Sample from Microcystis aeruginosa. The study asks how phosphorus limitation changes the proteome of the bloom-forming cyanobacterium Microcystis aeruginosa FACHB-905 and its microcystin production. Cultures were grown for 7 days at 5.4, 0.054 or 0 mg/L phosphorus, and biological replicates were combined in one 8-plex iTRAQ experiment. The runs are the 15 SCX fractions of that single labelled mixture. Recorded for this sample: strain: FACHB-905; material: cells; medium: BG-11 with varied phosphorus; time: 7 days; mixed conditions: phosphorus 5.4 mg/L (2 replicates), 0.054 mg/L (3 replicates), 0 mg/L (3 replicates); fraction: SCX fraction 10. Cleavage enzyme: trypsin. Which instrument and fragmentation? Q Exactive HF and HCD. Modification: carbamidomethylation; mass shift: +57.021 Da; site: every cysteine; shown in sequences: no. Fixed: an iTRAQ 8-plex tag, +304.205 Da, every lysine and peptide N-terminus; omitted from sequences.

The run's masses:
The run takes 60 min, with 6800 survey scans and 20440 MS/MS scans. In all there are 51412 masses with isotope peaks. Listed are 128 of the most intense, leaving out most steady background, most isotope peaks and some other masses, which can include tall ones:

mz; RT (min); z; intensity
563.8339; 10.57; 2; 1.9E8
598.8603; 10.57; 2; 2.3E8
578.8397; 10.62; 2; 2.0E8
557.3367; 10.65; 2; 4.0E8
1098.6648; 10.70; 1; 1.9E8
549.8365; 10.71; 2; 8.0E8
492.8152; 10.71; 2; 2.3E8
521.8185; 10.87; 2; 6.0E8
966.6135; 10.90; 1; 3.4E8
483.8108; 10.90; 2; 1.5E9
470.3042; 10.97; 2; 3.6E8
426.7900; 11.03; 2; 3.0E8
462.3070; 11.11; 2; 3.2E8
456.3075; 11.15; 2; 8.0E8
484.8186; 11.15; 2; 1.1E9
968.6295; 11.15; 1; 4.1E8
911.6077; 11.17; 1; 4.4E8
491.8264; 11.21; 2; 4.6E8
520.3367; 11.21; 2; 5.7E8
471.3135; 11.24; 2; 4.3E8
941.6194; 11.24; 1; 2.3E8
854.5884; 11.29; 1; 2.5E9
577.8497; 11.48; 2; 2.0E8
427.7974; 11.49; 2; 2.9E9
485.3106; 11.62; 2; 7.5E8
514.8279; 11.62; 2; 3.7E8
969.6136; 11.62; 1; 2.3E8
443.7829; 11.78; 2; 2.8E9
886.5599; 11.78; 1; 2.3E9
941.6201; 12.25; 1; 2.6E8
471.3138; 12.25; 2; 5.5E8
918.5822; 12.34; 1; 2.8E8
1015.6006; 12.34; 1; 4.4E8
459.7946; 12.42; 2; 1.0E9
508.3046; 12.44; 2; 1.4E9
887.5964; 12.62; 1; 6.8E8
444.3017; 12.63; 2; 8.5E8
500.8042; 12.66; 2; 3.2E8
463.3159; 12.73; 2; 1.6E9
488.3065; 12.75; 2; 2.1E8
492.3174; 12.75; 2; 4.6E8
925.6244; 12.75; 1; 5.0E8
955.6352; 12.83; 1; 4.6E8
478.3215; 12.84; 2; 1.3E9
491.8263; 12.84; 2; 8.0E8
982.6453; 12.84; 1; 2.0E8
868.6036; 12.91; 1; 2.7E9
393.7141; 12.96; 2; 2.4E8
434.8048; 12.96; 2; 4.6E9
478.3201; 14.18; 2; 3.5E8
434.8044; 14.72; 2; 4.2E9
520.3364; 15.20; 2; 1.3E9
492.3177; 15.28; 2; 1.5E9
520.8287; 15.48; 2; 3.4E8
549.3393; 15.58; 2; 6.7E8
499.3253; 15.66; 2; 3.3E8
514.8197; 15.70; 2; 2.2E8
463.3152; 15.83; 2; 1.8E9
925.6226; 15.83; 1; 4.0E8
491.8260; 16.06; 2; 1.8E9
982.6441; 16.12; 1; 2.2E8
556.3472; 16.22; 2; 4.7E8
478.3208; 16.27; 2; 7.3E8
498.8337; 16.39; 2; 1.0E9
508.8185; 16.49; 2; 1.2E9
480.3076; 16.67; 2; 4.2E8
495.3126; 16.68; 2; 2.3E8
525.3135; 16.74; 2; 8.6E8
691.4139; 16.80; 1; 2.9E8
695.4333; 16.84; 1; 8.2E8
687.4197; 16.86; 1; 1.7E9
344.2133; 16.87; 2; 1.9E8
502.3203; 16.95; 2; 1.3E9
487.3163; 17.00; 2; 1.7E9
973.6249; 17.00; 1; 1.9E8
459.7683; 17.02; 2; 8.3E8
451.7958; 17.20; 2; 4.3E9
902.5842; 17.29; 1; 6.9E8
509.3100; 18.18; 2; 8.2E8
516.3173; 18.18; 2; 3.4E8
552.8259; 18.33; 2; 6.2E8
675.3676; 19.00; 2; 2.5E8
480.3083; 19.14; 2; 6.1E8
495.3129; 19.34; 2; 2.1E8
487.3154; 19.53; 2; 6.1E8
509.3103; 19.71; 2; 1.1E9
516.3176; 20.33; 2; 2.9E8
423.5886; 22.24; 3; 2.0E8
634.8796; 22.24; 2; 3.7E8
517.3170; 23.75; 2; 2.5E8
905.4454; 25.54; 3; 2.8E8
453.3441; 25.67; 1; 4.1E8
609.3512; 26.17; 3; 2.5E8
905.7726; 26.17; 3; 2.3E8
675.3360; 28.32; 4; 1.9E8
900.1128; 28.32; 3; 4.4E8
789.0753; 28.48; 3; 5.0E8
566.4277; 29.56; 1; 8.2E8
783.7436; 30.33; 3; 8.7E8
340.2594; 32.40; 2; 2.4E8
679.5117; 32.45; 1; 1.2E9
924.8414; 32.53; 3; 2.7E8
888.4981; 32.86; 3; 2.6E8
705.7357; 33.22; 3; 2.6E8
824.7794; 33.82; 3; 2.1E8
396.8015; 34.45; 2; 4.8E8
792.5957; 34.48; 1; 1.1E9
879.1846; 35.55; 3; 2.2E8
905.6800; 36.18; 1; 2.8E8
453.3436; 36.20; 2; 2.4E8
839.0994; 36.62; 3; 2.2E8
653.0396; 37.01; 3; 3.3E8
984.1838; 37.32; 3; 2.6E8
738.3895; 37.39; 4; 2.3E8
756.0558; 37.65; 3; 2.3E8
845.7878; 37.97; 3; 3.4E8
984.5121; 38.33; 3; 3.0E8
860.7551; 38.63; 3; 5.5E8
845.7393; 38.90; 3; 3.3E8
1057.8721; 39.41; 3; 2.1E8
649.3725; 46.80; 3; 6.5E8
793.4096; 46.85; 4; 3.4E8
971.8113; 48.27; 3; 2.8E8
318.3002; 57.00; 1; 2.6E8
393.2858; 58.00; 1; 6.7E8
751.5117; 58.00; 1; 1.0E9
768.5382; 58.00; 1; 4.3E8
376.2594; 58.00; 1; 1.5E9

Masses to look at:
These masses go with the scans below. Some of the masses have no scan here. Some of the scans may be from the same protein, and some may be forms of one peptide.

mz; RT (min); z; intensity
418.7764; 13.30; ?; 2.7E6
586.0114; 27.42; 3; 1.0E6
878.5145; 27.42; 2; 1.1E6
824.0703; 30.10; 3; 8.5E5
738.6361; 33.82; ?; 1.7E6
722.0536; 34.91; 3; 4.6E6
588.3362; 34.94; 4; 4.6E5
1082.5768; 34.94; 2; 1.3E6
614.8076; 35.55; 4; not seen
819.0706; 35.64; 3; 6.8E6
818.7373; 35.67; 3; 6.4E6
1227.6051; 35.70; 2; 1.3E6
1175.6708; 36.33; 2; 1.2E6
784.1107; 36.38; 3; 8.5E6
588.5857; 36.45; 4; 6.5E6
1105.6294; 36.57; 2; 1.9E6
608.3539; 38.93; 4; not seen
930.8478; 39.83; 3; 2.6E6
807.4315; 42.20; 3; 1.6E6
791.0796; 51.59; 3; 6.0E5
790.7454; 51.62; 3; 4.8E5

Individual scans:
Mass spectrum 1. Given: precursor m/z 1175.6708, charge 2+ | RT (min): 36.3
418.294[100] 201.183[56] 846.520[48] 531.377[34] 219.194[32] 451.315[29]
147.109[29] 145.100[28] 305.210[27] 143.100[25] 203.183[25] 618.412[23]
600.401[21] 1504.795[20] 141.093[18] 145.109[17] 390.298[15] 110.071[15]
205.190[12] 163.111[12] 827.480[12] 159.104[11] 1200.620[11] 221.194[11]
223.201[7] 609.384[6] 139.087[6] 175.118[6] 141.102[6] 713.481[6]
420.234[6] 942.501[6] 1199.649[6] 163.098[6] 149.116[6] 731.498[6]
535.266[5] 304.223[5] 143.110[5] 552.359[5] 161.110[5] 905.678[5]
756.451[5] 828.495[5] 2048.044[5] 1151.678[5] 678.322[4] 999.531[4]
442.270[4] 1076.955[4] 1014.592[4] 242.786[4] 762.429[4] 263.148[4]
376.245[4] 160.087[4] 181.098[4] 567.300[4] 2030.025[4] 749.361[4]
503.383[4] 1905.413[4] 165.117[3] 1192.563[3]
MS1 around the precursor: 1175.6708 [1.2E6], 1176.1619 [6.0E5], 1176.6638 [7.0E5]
Candidate peptides:
  IISIDPAHSLGDAFGTK	99%
Assigned peaks: 451.315 (y1 +K), 552.359 (y2 +T), 609.384 (y3 +G), 756.451 (y4 +F), 827.480 (y5 +A), 942.501 (y6 +D), 999.531 (y7 +G), 1199.649 (y9 +SL), 1504.795 (y12 +PAH), 418.294 (b1 +I), 531.377 (b2 +I), 618.412 (b3 +S), 731.498 (b4 +I), 846.520 (b5 +D), 1014.592 (b7 +PA), 1151.678 (b8 +H), 762.429 (b12 2+), 600.401 (b3-H2O), 713.481 (b4-H2O), 828.495 (b5-H2O), 390.298 (a1), 503.383 (a2), 110.071 (Imm-H), 305.210 (intact tag)

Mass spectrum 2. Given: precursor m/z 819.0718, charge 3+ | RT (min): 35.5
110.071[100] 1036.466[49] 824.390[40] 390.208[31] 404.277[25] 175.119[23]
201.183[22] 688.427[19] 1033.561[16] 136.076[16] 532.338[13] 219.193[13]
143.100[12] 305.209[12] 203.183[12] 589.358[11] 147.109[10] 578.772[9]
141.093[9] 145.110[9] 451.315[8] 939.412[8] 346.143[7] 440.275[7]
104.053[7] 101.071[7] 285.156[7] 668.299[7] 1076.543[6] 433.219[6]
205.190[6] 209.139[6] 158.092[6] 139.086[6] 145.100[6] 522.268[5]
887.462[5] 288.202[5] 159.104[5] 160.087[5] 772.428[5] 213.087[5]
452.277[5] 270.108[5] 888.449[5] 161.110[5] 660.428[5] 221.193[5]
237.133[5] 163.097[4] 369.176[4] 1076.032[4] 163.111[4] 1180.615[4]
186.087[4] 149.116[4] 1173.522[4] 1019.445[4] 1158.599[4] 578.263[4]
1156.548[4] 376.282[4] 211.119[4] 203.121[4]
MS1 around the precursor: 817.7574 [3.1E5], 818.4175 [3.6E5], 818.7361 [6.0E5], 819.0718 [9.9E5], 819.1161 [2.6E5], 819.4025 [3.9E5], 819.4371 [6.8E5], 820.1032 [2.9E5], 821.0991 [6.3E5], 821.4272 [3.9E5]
Candidate peptides:
  VQGVMVDFTHPDGVYDNTR with an M+1 precursor	99%
Assigned peaks: 175.119 (y1 +R), 390.208 (y3 +NT), 668.299 (y5 +YD), 824.390 (y7 +GV), 939.412 (y8 +D), 1036.466 (y9 +P), 1173.522 (y10 +H), 404.277 (b1 +V), 532.338 (b2 +Q), 589.358 (b3 +G), 688.427 (b4 +V), 1033.561 (b7 +MVD), 158.092 (y1-NH3), 1019.445 (y9-NH3), 578.263 (y10-H2O 2+), 376.282 (a1), 660.428 (a4), 186.087 (internal-QG), 213.087 (internal-PD), 270.108 (internal-PDG), 285.156 (internal-QGV), 346.143 (internal-MVD), 369.176 (internal-PDGV), 101.071 (Imm-Q), 104.053 (Imm-M), 110.071 (Imm-H), 136.076 (Imm-Y), 305.209 (intact tag)

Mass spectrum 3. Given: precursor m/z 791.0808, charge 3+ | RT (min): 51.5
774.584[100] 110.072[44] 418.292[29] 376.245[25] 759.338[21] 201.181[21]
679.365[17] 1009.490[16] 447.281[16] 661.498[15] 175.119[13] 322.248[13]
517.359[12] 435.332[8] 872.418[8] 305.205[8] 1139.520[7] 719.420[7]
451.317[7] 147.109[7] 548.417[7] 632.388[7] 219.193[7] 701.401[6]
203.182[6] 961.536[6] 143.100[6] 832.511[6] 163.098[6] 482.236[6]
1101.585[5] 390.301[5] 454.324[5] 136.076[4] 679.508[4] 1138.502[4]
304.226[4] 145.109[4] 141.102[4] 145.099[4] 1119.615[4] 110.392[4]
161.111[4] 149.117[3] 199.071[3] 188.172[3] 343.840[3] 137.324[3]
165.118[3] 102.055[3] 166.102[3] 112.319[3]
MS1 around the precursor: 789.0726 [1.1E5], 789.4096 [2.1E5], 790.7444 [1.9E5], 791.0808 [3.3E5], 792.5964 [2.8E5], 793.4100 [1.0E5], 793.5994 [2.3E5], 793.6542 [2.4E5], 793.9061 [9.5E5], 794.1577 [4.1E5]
Candidate peptides:
  IVDSLESAIEHINYYGSR with an M+1 precursor	99%
Assigned peaks: 175.119 (y1 +R), 482.236 (y4 +YGS), 759.338 (y6 +NY), 872.418 (y7 +I), 1009.490 (y8 +H), 1138.502 (y9 +E), 418.292 (b1 +I), 517.359 (b2 +V), 632.388 (b3 +D), 719.420 (b4 +S), 832.511 (b5 +L), 961.536 (b6 +E), 1119.615 (b8 +SA), 701.401 (b4-H2O), 1101.585 (b8-H2O), 390.301 (a1), 102.055 (Imm-E), 110.072 (Imm-H), 136.076 (Imm-Y)

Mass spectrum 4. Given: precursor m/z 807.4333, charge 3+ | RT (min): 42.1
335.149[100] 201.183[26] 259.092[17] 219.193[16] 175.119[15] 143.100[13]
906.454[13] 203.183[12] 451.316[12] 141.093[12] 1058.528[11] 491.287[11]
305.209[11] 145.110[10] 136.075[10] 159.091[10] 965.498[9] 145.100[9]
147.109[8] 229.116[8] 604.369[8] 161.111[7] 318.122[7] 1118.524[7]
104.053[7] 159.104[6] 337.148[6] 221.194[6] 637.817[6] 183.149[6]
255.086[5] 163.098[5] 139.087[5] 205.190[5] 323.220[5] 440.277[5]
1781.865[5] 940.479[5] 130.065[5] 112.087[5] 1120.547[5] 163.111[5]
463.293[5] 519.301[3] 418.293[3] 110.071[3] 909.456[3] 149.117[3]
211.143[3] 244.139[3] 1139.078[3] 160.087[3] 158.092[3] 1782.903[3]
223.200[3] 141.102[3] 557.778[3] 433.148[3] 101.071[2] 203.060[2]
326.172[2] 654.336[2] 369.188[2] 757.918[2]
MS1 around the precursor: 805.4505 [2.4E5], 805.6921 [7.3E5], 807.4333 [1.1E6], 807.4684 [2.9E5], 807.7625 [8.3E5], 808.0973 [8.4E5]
Candidate peptides:
  WLVTNLDRPDLMVIDCR	80%
Assigned peaks: 175.119 (y1 +R), 335.149 (y2 +C), 906.454 (y7), 1118.524 (y9 +PD), 637.817 (y10 2+ +R), 965.498 (y16 2+), 491.287 (b1 +W), 604.369 (b2 +L), 757.918 (b10 2+), 158.092 (y1-NH3), 318.122 (y2-NH3), 433.148 (y3-NH3), 463.293 (a1), 326.172 (internal-PDL), 369.188 (internal-DRP), 104.053 (Imm-M), 112.087 (Imm-R-NH3), 159.091 (Imm-W)

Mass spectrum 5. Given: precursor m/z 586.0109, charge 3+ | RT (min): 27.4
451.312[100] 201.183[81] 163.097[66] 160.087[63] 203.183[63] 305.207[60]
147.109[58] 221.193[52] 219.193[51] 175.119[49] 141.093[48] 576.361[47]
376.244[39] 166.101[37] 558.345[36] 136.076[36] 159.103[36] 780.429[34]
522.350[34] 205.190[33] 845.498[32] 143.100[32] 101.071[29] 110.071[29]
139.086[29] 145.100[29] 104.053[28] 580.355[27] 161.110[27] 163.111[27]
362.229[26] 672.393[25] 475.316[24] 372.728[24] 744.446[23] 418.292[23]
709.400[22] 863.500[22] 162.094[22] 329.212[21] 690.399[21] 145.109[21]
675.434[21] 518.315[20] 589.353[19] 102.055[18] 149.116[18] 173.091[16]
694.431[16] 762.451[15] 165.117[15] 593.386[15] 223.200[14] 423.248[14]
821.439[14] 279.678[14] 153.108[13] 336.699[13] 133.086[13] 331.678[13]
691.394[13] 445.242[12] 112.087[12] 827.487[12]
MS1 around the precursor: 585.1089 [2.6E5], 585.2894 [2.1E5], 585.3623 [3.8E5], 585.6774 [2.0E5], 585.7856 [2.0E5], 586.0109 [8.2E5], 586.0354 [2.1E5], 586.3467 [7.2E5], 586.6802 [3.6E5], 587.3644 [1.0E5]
Candidate peptides:
  AAAATMLQTAAK	99%
Assigned peaks: 451.312 (y1 +K), 522.350 (y2 +A), 593.386 (y3 +A), 694.431 (y4 +T), 376.244 (b1 +A), 518.315 (b3 +AA), 589.353 (b4 +A), 690.399 (b5 +T), 821.439 (b6 +M), 576.361 (y3-NH3), 672.393 (b5-H2O), 101.071 (Imm-Q), 104.053 (Imm-M), 305.207 (intact tag)

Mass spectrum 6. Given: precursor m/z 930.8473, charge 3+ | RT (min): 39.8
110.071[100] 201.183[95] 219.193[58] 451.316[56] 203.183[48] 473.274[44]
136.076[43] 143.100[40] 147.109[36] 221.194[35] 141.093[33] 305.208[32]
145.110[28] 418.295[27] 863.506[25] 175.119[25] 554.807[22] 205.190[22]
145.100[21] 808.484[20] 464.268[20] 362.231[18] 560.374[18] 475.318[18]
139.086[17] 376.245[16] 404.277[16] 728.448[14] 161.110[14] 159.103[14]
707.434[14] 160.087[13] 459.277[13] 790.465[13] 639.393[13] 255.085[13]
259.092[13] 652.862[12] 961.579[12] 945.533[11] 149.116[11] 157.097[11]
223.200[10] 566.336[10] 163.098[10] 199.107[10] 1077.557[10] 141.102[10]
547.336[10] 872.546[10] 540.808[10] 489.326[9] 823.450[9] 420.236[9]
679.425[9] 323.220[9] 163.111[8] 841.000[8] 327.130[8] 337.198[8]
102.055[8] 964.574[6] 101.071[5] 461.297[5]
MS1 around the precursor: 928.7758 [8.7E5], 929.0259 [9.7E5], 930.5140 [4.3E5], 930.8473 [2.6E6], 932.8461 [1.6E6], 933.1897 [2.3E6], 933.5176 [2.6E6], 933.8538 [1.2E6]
Candidate peptides:
  VGVFTHYLTPTGTFTPSIDK with an M+1 precursor	99%
Assigned peaks: 451.316 (y1 +K), 566.336 (y2 +D), 679.425 (y3 +I), 863.506 (y5 +PS), 964.574 (y6 +T), 404.277 (b1 +V), 461.297 (b2 +G), 560.374 (b3 +V), 707.434 (b4 +F), 808.484 (b5 +T), 945.533 (b6 +H), 473.274 (b6 2+), 554.807 (b7 2+ +Y), 790.465 (b5-H2O), 464.268 (b6-H2O 2+), 652.862 (b9-H2O 2+), 110.071 (Imm-H), 136.076 (Imm-Y)

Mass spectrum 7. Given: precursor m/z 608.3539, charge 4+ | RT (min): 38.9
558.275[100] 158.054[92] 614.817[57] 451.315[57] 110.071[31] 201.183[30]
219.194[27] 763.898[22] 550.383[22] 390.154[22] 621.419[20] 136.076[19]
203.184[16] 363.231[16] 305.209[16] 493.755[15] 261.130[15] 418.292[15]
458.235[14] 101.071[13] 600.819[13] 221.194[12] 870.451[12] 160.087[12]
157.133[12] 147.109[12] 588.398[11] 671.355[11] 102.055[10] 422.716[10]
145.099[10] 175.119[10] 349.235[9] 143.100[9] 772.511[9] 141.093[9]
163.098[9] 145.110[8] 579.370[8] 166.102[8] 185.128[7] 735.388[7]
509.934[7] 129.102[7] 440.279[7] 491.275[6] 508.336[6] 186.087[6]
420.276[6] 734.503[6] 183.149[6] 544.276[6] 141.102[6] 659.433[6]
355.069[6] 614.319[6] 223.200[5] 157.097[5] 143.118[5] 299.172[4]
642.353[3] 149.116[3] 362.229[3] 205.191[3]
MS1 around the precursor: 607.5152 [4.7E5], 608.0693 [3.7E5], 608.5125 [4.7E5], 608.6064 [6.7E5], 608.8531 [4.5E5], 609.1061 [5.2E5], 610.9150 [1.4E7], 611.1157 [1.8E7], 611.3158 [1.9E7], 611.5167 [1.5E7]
Candidate peptides:
  MVGDHAAEIIQGVAIAVK	99%
Assigned peaks: 451.315 (y1 +K), 550.383 (y2 +V), 621.419 (y3 +A), 734.503 (y4 +I), 422.716 (b5 2+), 458.235 (b6 2+ +A), 493.755 (b7 2+ +A), 558.275 (b8 2+ +E), 614.817 (b9 2+ +I), 671.355 (b10 2+ +I), 735.388 (b11 2+ +Q), 763.898 (b12 2+ +G), 299.172 (internal-IQG), 101.071 (Imm-Q), 102.055 (Imm-E), 110.071 (Imm-H), 305.209 (intact tag)

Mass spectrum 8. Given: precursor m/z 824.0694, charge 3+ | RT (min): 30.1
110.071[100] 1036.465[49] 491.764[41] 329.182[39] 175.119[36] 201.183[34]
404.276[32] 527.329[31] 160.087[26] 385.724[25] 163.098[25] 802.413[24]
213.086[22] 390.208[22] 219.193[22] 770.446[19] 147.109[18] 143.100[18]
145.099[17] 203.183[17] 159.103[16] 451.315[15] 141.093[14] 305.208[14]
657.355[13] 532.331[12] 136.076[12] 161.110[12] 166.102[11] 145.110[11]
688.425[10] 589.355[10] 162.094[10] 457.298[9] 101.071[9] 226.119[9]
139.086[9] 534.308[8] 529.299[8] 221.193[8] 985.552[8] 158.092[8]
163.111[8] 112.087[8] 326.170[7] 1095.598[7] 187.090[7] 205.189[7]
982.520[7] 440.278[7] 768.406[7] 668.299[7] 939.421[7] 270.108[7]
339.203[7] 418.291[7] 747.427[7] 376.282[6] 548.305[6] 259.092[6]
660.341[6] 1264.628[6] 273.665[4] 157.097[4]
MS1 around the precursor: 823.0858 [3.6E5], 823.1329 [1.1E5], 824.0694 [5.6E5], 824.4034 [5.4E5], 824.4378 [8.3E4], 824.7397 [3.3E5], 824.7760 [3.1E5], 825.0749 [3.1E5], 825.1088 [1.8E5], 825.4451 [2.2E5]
Candidate peptides:
  VQGVM(+15.99)VDFTHPDGVYDNTR	98%
Assigned peaks: 175.119 (y1 +R), 390.208 (y3 +NT), 668.299 (y5 +YD), 939.421 (y8 +DGV), 1036.465 (y9 +P), 404.276 (b1 +V), 532.331 (b2 +Q), 589.355 (b3 +G), 688.425 (b4 +V), 158.092 (y1-NH3), 985.552 (b7-CH4SO), 376.282 (a1), 270.108 (internal-PDG), 101.071 (Imm-Q), 110.071 (Imm-H), 112.087 (Imm-R-NH3), 136.076 (Imm-Y)

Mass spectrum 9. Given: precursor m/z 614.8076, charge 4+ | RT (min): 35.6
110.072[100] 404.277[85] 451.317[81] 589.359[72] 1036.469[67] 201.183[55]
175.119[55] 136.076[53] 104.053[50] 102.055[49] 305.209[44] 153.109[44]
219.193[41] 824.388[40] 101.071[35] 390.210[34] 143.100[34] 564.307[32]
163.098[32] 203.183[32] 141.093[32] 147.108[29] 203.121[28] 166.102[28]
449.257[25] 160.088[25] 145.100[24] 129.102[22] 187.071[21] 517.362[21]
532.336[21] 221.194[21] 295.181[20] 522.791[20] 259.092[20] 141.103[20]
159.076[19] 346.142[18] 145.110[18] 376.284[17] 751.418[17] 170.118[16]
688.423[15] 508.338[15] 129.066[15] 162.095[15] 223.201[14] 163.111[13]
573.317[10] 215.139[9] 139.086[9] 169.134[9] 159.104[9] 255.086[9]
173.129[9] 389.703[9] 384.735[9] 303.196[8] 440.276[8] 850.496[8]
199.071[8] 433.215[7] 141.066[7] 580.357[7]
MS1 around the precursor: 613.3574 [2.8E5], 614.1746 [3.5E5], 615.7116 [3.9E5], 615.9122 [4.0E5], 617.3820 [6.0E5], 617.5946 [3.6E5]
Candidate peptides:
  VQGVMVDFTHPDGVYDNTR with an M+2 precursor	90%
Assigned peaks: 175.119 (y1 +R), 390.210 (y3 +NT), 824.388 (y7), 1036.469 (y9 +PD), 404.277 (b1 +V), 532.336 (b2 +Q), 589.359 (b3 +G), 688.423 (b4 +V), 376.284 (a1), 346.142 (internal-MVD), 101.071 (Imm-Q), 104.053 (Imm-M), 110.072 (Imm-H), 136.076 (Imm-Y)

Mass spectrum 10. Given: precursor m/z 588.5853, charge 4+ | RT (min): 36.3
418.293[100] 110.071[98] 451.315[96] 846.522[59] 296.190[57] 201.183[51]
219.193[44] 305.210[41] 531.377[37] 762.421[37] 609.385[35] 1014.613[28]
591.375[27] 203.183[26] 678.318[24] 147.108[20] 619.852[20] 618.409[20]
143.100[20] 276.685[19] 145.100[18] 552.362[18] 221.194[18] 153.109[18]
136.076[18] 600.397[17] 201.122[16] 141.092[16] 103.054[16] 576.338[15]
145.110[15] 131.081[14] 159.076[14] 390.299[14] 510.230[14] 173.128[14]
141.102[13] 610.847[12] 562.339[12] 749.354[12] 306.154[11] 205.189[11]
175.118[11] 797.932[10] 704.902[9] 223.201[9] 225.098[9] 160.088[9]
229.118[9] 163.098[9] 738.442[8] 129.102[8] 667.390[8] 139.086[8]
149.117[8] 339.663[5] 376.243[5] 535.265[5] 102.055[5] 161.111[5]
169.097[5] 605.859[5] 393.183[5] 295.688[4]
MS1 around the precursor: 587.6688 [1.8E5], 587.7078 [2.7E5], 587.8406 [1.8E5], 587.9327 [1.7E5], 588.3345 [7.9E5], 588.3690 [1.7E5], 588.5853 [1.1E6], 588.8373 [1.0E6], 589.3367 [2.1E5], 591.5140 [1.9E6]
Candidate peptides:
  IISIDPAHSLGDAFGTK with an M+1 precursor	99%
Assigned peaks: 451.315 (y1 +K), 552.362 (y2 +T), 276.685 (y2 2+), 609.385 (y3 +G), 418.293 (b1 +I), 531.377 (b2 +I), 618.409 (b3 +S), 846.522 (b5 +ID), 1014.613 (b7 +PA), 576.338 (b8 2+ +H), 619.852 (b9 2+ +S), 704.902 (b11 2+ +LG), 762.421 (b12 2+ +D), 797.932 (b13 2+ +A), 591.375 (y3-H2O), 296.190 (y3-H2O 2+), 738.442 (y4-H2O), 600.397 (b3-H2O), 610.847 (b9-H2O 2+), 667.390 (b10-H2O 2+), 390.299 (a1), 131.081 (internal-GT-CO), 141.102 (internal-PA-CO), 159.076 (internal-GT), 169.097 (internal-PA), 173.128 (internal-IS-CO), 201.122 (internal-IS), 225.098 (internal-HS), 229.118 (internal-ID), 306.154 (internal-PAH), 393.183 (internal-PAHS), 110.071 (Imm-H), 305.210 (intact tag)

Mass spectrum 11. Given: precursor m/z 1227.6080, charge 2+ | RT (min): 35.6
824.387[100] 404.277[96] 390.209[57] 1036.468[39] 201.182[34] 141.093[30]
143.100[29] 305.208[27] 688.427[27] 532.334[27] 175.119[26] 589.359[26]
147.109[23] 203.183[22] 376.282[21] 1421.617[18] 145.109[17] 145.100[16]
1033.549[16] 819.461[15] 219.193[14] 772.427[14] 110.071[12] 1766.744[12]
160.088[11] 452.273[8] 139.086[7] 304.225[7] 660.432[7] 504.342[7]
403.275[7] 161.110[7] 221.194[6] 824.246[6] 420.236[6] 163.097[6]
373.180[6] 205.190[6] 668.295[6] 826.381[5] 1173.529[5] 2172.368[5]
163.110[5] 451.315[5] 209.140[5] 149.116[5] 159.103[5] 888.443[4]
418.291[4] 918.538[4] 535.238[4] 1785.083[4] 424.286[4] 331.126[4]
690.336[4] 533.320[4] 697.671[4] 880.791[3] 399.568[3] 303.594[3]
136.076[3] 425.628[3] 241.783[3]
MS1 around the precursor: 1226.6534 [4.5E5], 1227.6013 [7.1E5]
Relative to scan 8, this peptide measures about 15.98 Da lighter. The peaks in common include that scan's b1, b2, b3, b4, y1, y3, y5 and y9.
Candidate peptides:
  VQGVMVDFTHPDGVYDNTR	99%
Assigned peaks: 175.119 (y1 +R), 390.209 (y3 +NT), 668.295 (y5 +YD), 824.387 (y7 +GV), 1036.468 (y9 +PD), 1173.529 (y10 +H), 1421.617 (y12 +FT), 404.277 (b1 +V), 532.334 (b2 +Q), 589.359 (b3 +G), 688.427 (b4 +V), 819.461 (b5 +M), 918.538 (b6 +V), 1033.549 (b7 +D), 373.180 (y3-NH3), 376.282 (a1), 504.342 (a2), 660.432 (a4), 331.126 (internal-DNT), 110.071 (Imm-H), 136.076 (Imm-Y)

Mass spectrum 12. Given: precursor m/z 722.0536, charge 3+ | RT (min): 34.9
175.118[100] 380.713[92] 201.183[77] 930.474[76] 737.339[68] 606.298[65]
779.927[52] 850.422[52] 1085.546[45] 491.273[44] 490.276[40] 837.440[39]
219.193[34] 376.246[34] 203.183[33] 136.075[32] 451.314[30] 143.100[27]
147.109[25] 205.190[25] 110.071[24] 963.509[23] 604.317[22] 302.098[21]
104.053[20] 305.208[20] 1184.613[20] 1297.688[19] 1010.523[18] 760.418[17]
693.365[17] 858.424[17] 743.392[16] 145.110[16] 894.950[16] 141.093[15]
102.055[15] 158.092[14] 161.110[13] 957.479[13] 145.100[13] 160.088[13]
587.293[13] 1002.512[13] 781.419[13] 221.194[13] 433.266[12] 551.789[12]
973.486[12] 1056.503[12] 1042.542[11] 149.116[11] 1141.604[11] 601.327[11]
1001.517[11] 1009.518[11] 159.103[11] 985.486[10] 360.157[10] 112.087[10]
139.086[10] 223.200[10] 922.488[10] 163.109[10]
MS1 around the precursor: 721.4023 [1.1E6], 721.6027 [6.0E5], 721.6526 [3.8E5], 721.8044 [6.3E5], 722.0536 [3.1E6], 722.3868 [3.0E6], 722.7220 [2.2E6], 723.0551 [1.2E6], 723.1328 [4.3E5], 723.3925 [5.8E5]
Candidate peptides:
  ADDMILVGAVDRNPAFR	99%
Assigned peaks: 175.118 (y1 +R), 490.276 (y4 +PAF), 604.317 (y5 +N), 760.418 (y6 +R), 380.713 (y6 2+), 551.789 (y10 2+), 601.327 (y11 2+ +V), 779.927 (y14 2+ +MIL), 837.440 (y15 2+ +D), 894.950 (y16 2+ +D), 376.246 (b1 +A), 491.273 (b2 +D), 606.298 (b3 +D), 737.339 (b4 +M), 850.422 (b5 +I), 963.509 (b6 +L), 158.092 (y1-NH3), 587.293 (y5-NH3), 743.392 (y6-NH3), 858.424 (y7-NH3), 957.479 (y8-NH3), 1085.546 (y10-NH3), 1184.613 (y11-NH3), 1297.688 (y12-NH3), 360.157 (internal-DMI), 104.053 (Imm-M), 112.087 (Imm-R-NH3)

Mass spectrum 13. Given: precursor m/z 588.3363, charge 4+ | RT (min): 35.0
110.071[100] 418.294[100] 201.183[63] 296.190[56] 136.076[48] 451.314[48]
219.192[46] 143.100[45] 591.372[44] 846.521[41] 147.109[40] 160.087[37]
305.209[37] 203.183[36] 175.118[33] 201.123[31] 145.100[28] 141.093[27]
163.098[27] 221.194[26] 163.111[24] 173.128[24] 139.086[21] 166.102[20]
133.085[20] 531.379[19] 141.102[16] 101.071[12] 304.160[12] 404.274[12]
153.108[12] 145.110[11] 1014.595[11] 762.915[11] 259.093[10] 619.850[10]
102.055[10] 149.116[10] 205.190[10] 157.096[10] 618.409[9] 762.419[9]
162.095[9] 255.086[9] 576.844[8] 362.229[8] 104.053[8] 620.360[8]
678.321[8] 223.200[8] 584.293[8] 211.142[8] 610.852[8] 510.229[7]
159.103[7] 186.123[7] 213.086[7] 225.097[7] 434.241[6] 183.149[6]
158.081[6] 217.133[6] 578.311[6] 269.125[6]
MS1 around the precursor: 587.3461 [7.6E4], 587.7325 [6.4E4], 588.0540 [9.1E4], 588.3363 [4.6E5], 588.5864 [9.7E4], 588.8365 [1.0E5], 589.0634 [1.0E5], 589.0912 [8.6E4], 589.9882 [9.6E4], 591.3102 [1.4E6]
Same neutral mass as scan 1, in a different charge state. Shared peaks include that scan's b1, b2, b3, b5, b7, b12 2+ and y1.
Candidate peptides:
  IISIDPAHSLGDAFGTK	99%
Assigned peaks: 451.314 (y1 +K), 578.311 (y14 3+), 418.294 (b1 +I), 531.379 (b2 +I), 618.409 (b3 +S), 846.521 (b5 +ID), 1014.595 (b7 +PA), 619.850 (b9 2+ +HS), 762.419 (b12 2+ +LGD), 591.372 (y3-H2O), 296.190 (y3-H2O 2+), 610.852 (b9-H2O 2+), 110.071 (Imm-H), 305.209 (intact tag), 762.915 (b12 2+ isotope)

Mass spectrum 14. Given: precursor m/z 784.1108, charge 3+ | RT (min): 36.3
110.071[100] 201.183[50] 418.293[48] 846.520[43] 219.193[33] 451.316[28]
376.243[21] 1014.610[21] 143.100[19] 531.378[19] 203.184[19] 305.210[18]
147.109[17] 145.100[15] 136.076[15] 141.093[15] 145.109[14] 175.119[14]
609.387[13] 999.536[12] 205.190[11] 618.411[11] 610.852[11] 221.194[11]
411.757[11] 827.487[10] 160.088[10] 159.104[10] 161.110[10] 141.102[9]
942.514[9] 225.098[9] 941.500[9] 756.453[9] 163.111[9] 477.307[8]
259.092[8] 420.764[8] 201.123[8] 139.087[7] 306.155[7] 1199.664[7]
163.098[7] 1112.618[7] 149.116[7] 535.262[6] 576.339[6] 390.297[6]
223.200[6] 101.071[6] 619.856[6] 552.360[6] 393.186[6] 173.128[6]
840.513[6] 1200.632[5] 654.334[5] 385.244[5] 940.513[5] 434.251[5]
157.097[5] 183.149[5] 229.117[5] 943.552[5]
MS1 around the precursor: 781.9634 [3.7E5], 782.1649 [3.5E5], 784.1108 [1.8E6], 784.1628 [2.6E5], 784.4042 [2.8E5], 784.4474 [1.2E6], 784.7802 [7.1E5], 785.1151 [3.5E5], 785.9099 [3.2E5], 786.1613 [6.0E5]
Same neutral mass as scan 13, in a different charge state. Recurring here: scan 13's b1, b2, b3, b5, b7, b9 2+ and y1.
Candidate peptides:
  IISIDPAHSLGDAFGTK	99%
Assigned peaks: 451.316 (y1 +K), 552.360 (y2 +T), 609.387 (y3 +G), 756.453 (y4 +F), 827.487 (y5 +A), 942.514 (y6 +D), 999.536 (y7 +G), 1112.618 (y8 +L), 1199.664 (y9 +S), 418.293 (b1 +I), 531.378 (b2 +I), 618.411 (b3 +S), 846.520 (b5 +ID), 1014.610 (b7 +PA), 576.339 (b8 2+ +H), 619.856 (b9 2+ +S), 610.852 (b9-H2O 2+), 941.500 (b16-H2O 2+), 390.297 (a1), 173.128 (internal-IS-CO), 201.123 (internal-IS), 225.098 (internal-HS), 229.117 (internal-ID), 306.155 (internal-PAH), 393.186 (internal-PAHS), 110.071 (Imm-H), 305.210 (intact tag)

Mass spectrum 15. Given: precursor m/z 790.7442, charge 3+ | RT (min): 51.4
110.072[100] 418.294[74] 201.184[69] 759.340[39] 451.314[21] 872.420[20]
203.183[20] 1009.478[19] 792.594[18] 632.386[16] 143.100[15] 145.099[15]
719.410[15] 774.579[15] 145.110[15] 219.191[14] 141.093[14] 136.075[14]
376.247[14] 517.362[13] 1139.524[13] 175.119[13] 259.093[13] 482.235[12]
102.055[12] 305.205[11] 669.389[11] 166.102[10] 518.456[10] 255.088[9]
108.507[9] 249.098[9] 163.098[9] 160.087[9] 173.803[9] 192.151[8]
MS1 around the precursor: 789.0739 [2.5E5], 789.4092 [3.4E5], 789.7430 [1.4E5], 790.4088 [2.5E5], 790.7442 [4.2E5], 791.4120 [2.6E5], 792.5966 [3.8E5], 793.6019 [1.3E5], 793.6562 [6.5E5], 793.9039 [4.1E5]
Candidate peptides:
  IVDSLESAIEHINYYGSR	99%
Assigned peaks: 175.119 (y1 +R), 160.087 (y3 2+ +GS), 482.235 (y4 +Y), 759.340 (y6 +NY), 872.420 (y7 +I), 1009.478 (y8 +H), 418.294 (b1 +I), 517.362 (b2 +V), 632.386 (b3 +D), 719.410 (b4 +S), 102.055 (Imm-E), 110.072 (Imm-H), 136.075 (Imm-Y)

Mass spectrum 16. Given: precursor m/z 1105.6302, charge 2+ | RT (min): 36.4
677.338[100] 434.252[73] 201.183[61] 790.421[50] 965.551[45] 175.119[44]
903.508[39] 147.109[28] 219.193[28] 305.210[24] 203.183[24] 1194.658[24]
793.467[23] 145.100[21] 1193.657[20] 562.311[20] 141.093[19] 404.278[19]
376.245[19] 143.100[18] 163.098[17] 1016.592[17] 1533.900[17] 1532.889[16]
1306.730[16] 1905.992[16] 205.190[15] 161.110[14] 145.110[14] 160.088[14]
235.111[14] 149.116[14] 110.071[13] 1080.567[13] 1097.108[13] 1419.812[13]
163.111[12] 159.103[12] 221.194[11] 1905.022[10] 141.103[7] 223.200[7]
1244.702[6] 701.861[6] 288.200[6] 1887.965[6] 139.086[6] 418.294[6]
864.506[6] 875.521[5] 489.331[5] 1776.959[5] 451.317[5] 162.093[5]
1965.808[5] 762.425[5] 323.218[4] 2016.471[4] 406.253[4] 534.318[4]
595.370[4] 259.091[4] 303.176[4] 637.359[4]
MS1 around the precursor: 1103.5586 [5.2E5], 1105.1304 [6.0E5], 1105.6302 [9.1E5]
Candidate peptides:
  Q(+0.98)QDLIILDTAPTGHLLR with an M+1 precursor	90%
Assigned peaks: 175.119 (y1 +R), 288.200 (y2 +L), 595.370 (y5 +GHL), 793.467 (y7 +PT), 864.506 (y8 +A), 965.551 (y9 +T), 1080.567 (y10 +D), 1193.657 (y11 +L), 1306.730 (y12 +I), 1419.812 (y13 +I), 1532.889 (y14 +L), 434.252 (b1 +Q(+0.98)), 562.311 (b2 +Q), 677.338 (b3 +D), 790.421 (b4 +L), 903.508 (b5 +I), 1016.592 (b6 +I), 1244.702 (b8 +LD), 1905.022 (b15-NH3), 406.253 (a1), 534.318 (a2), 762.425 (a4), 110.071 (Imm-H), 305.210 (intact tag), 1194.658 (y11 isotope), 1533.900 (y14 isotope)

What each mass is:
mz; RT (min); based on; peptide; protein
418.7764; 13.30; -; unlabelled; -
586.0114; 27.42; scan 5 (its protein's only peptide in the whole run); AAAATMLQTAAK; VWFA domain-containing protein (B0JWX1) (rests on one peptide)
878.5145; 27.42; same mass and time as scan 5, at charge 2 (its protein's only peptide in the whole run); AAAATMLQTAAK; VWFA domain-containing protein (B0JWX1) (rests on one peptide)
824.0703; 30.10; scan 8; VQGVM(+15.99)VDFTHPDGVYDNTR; dapB
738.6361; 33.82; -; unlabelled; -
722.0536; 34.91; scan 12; ADDMILVGAVDRNPAFR; dapB
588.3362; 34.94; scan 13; IISIDPAHSLGDAFGTK; get3
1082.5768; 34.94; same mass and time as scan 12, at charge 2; ADDMILVGAVDRNPAFR; dapB
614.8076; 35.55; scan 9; VQGVMVDFTHPDGVYDNTR with an M+2 precursor; dapB
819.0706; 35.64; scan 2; VQGVMVDFTHPDGVYDNTR with an M+1 precursor; dapB
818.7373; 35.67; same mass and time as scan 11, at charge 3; VQGVMVDFTHPDGVYDNTR; dapB
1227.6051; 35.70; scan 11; VQGVMVDFTHPDGVYDNTR; dapB
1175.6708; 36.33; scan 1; IISIDPAHSLGDAFGTK; get3
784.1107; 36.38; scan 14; IISIDPAHSLGDAFGTK; get3
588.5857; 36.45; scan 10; IISIDPAHSLGDAFGTK with an M+1 precursor; get3
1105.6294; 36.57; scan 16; Q(+0.98)QDLIILDTAPTGHLLR with an M+1 precursor; get3
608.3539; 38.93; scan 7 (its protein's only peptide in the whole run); MVGDHAAEIIQGVAIAVK; Glutathione reductase (B0JUK0) (rests on one peptide)
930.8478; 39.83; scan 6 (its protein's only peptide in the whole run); VGVFTHYLTPTGTFTPSIDK with an M+1 precursor; Uncharacterized protein (B0JI97) (rests on one peptide)
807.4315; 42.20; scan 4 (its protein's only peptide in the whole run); WLVTNLDRPDLMVIDCR (uncertain); Thiosulfate sulfurtransferase (B0JJ16), if the peptide is right (rests on one peptide)
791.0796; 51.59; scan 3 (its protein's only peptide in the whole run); IVDSLESAIEHINYYGSR with an M+1 precursor; proA (rests on one peptide)
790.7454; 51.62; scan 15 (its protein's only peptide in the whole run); IVDSLESAIEHINYYGSR; proA (rests on one peptide)

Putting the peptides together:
- Scans 1, 10, 13, 14 and 16: 2 peptides of ATPase GET3 (get3, B0JPL9). These scans cover residues 363-379 and 464-480 of its 613 residues.
- Scans 2, 8, 9, 11 and 12: 2 peptides of 4-hydroxy-tetrahydrodipicolinate reductase (dapB, B0JU93). These scans cover residues 30-46 and 79-97 of its 276 residues.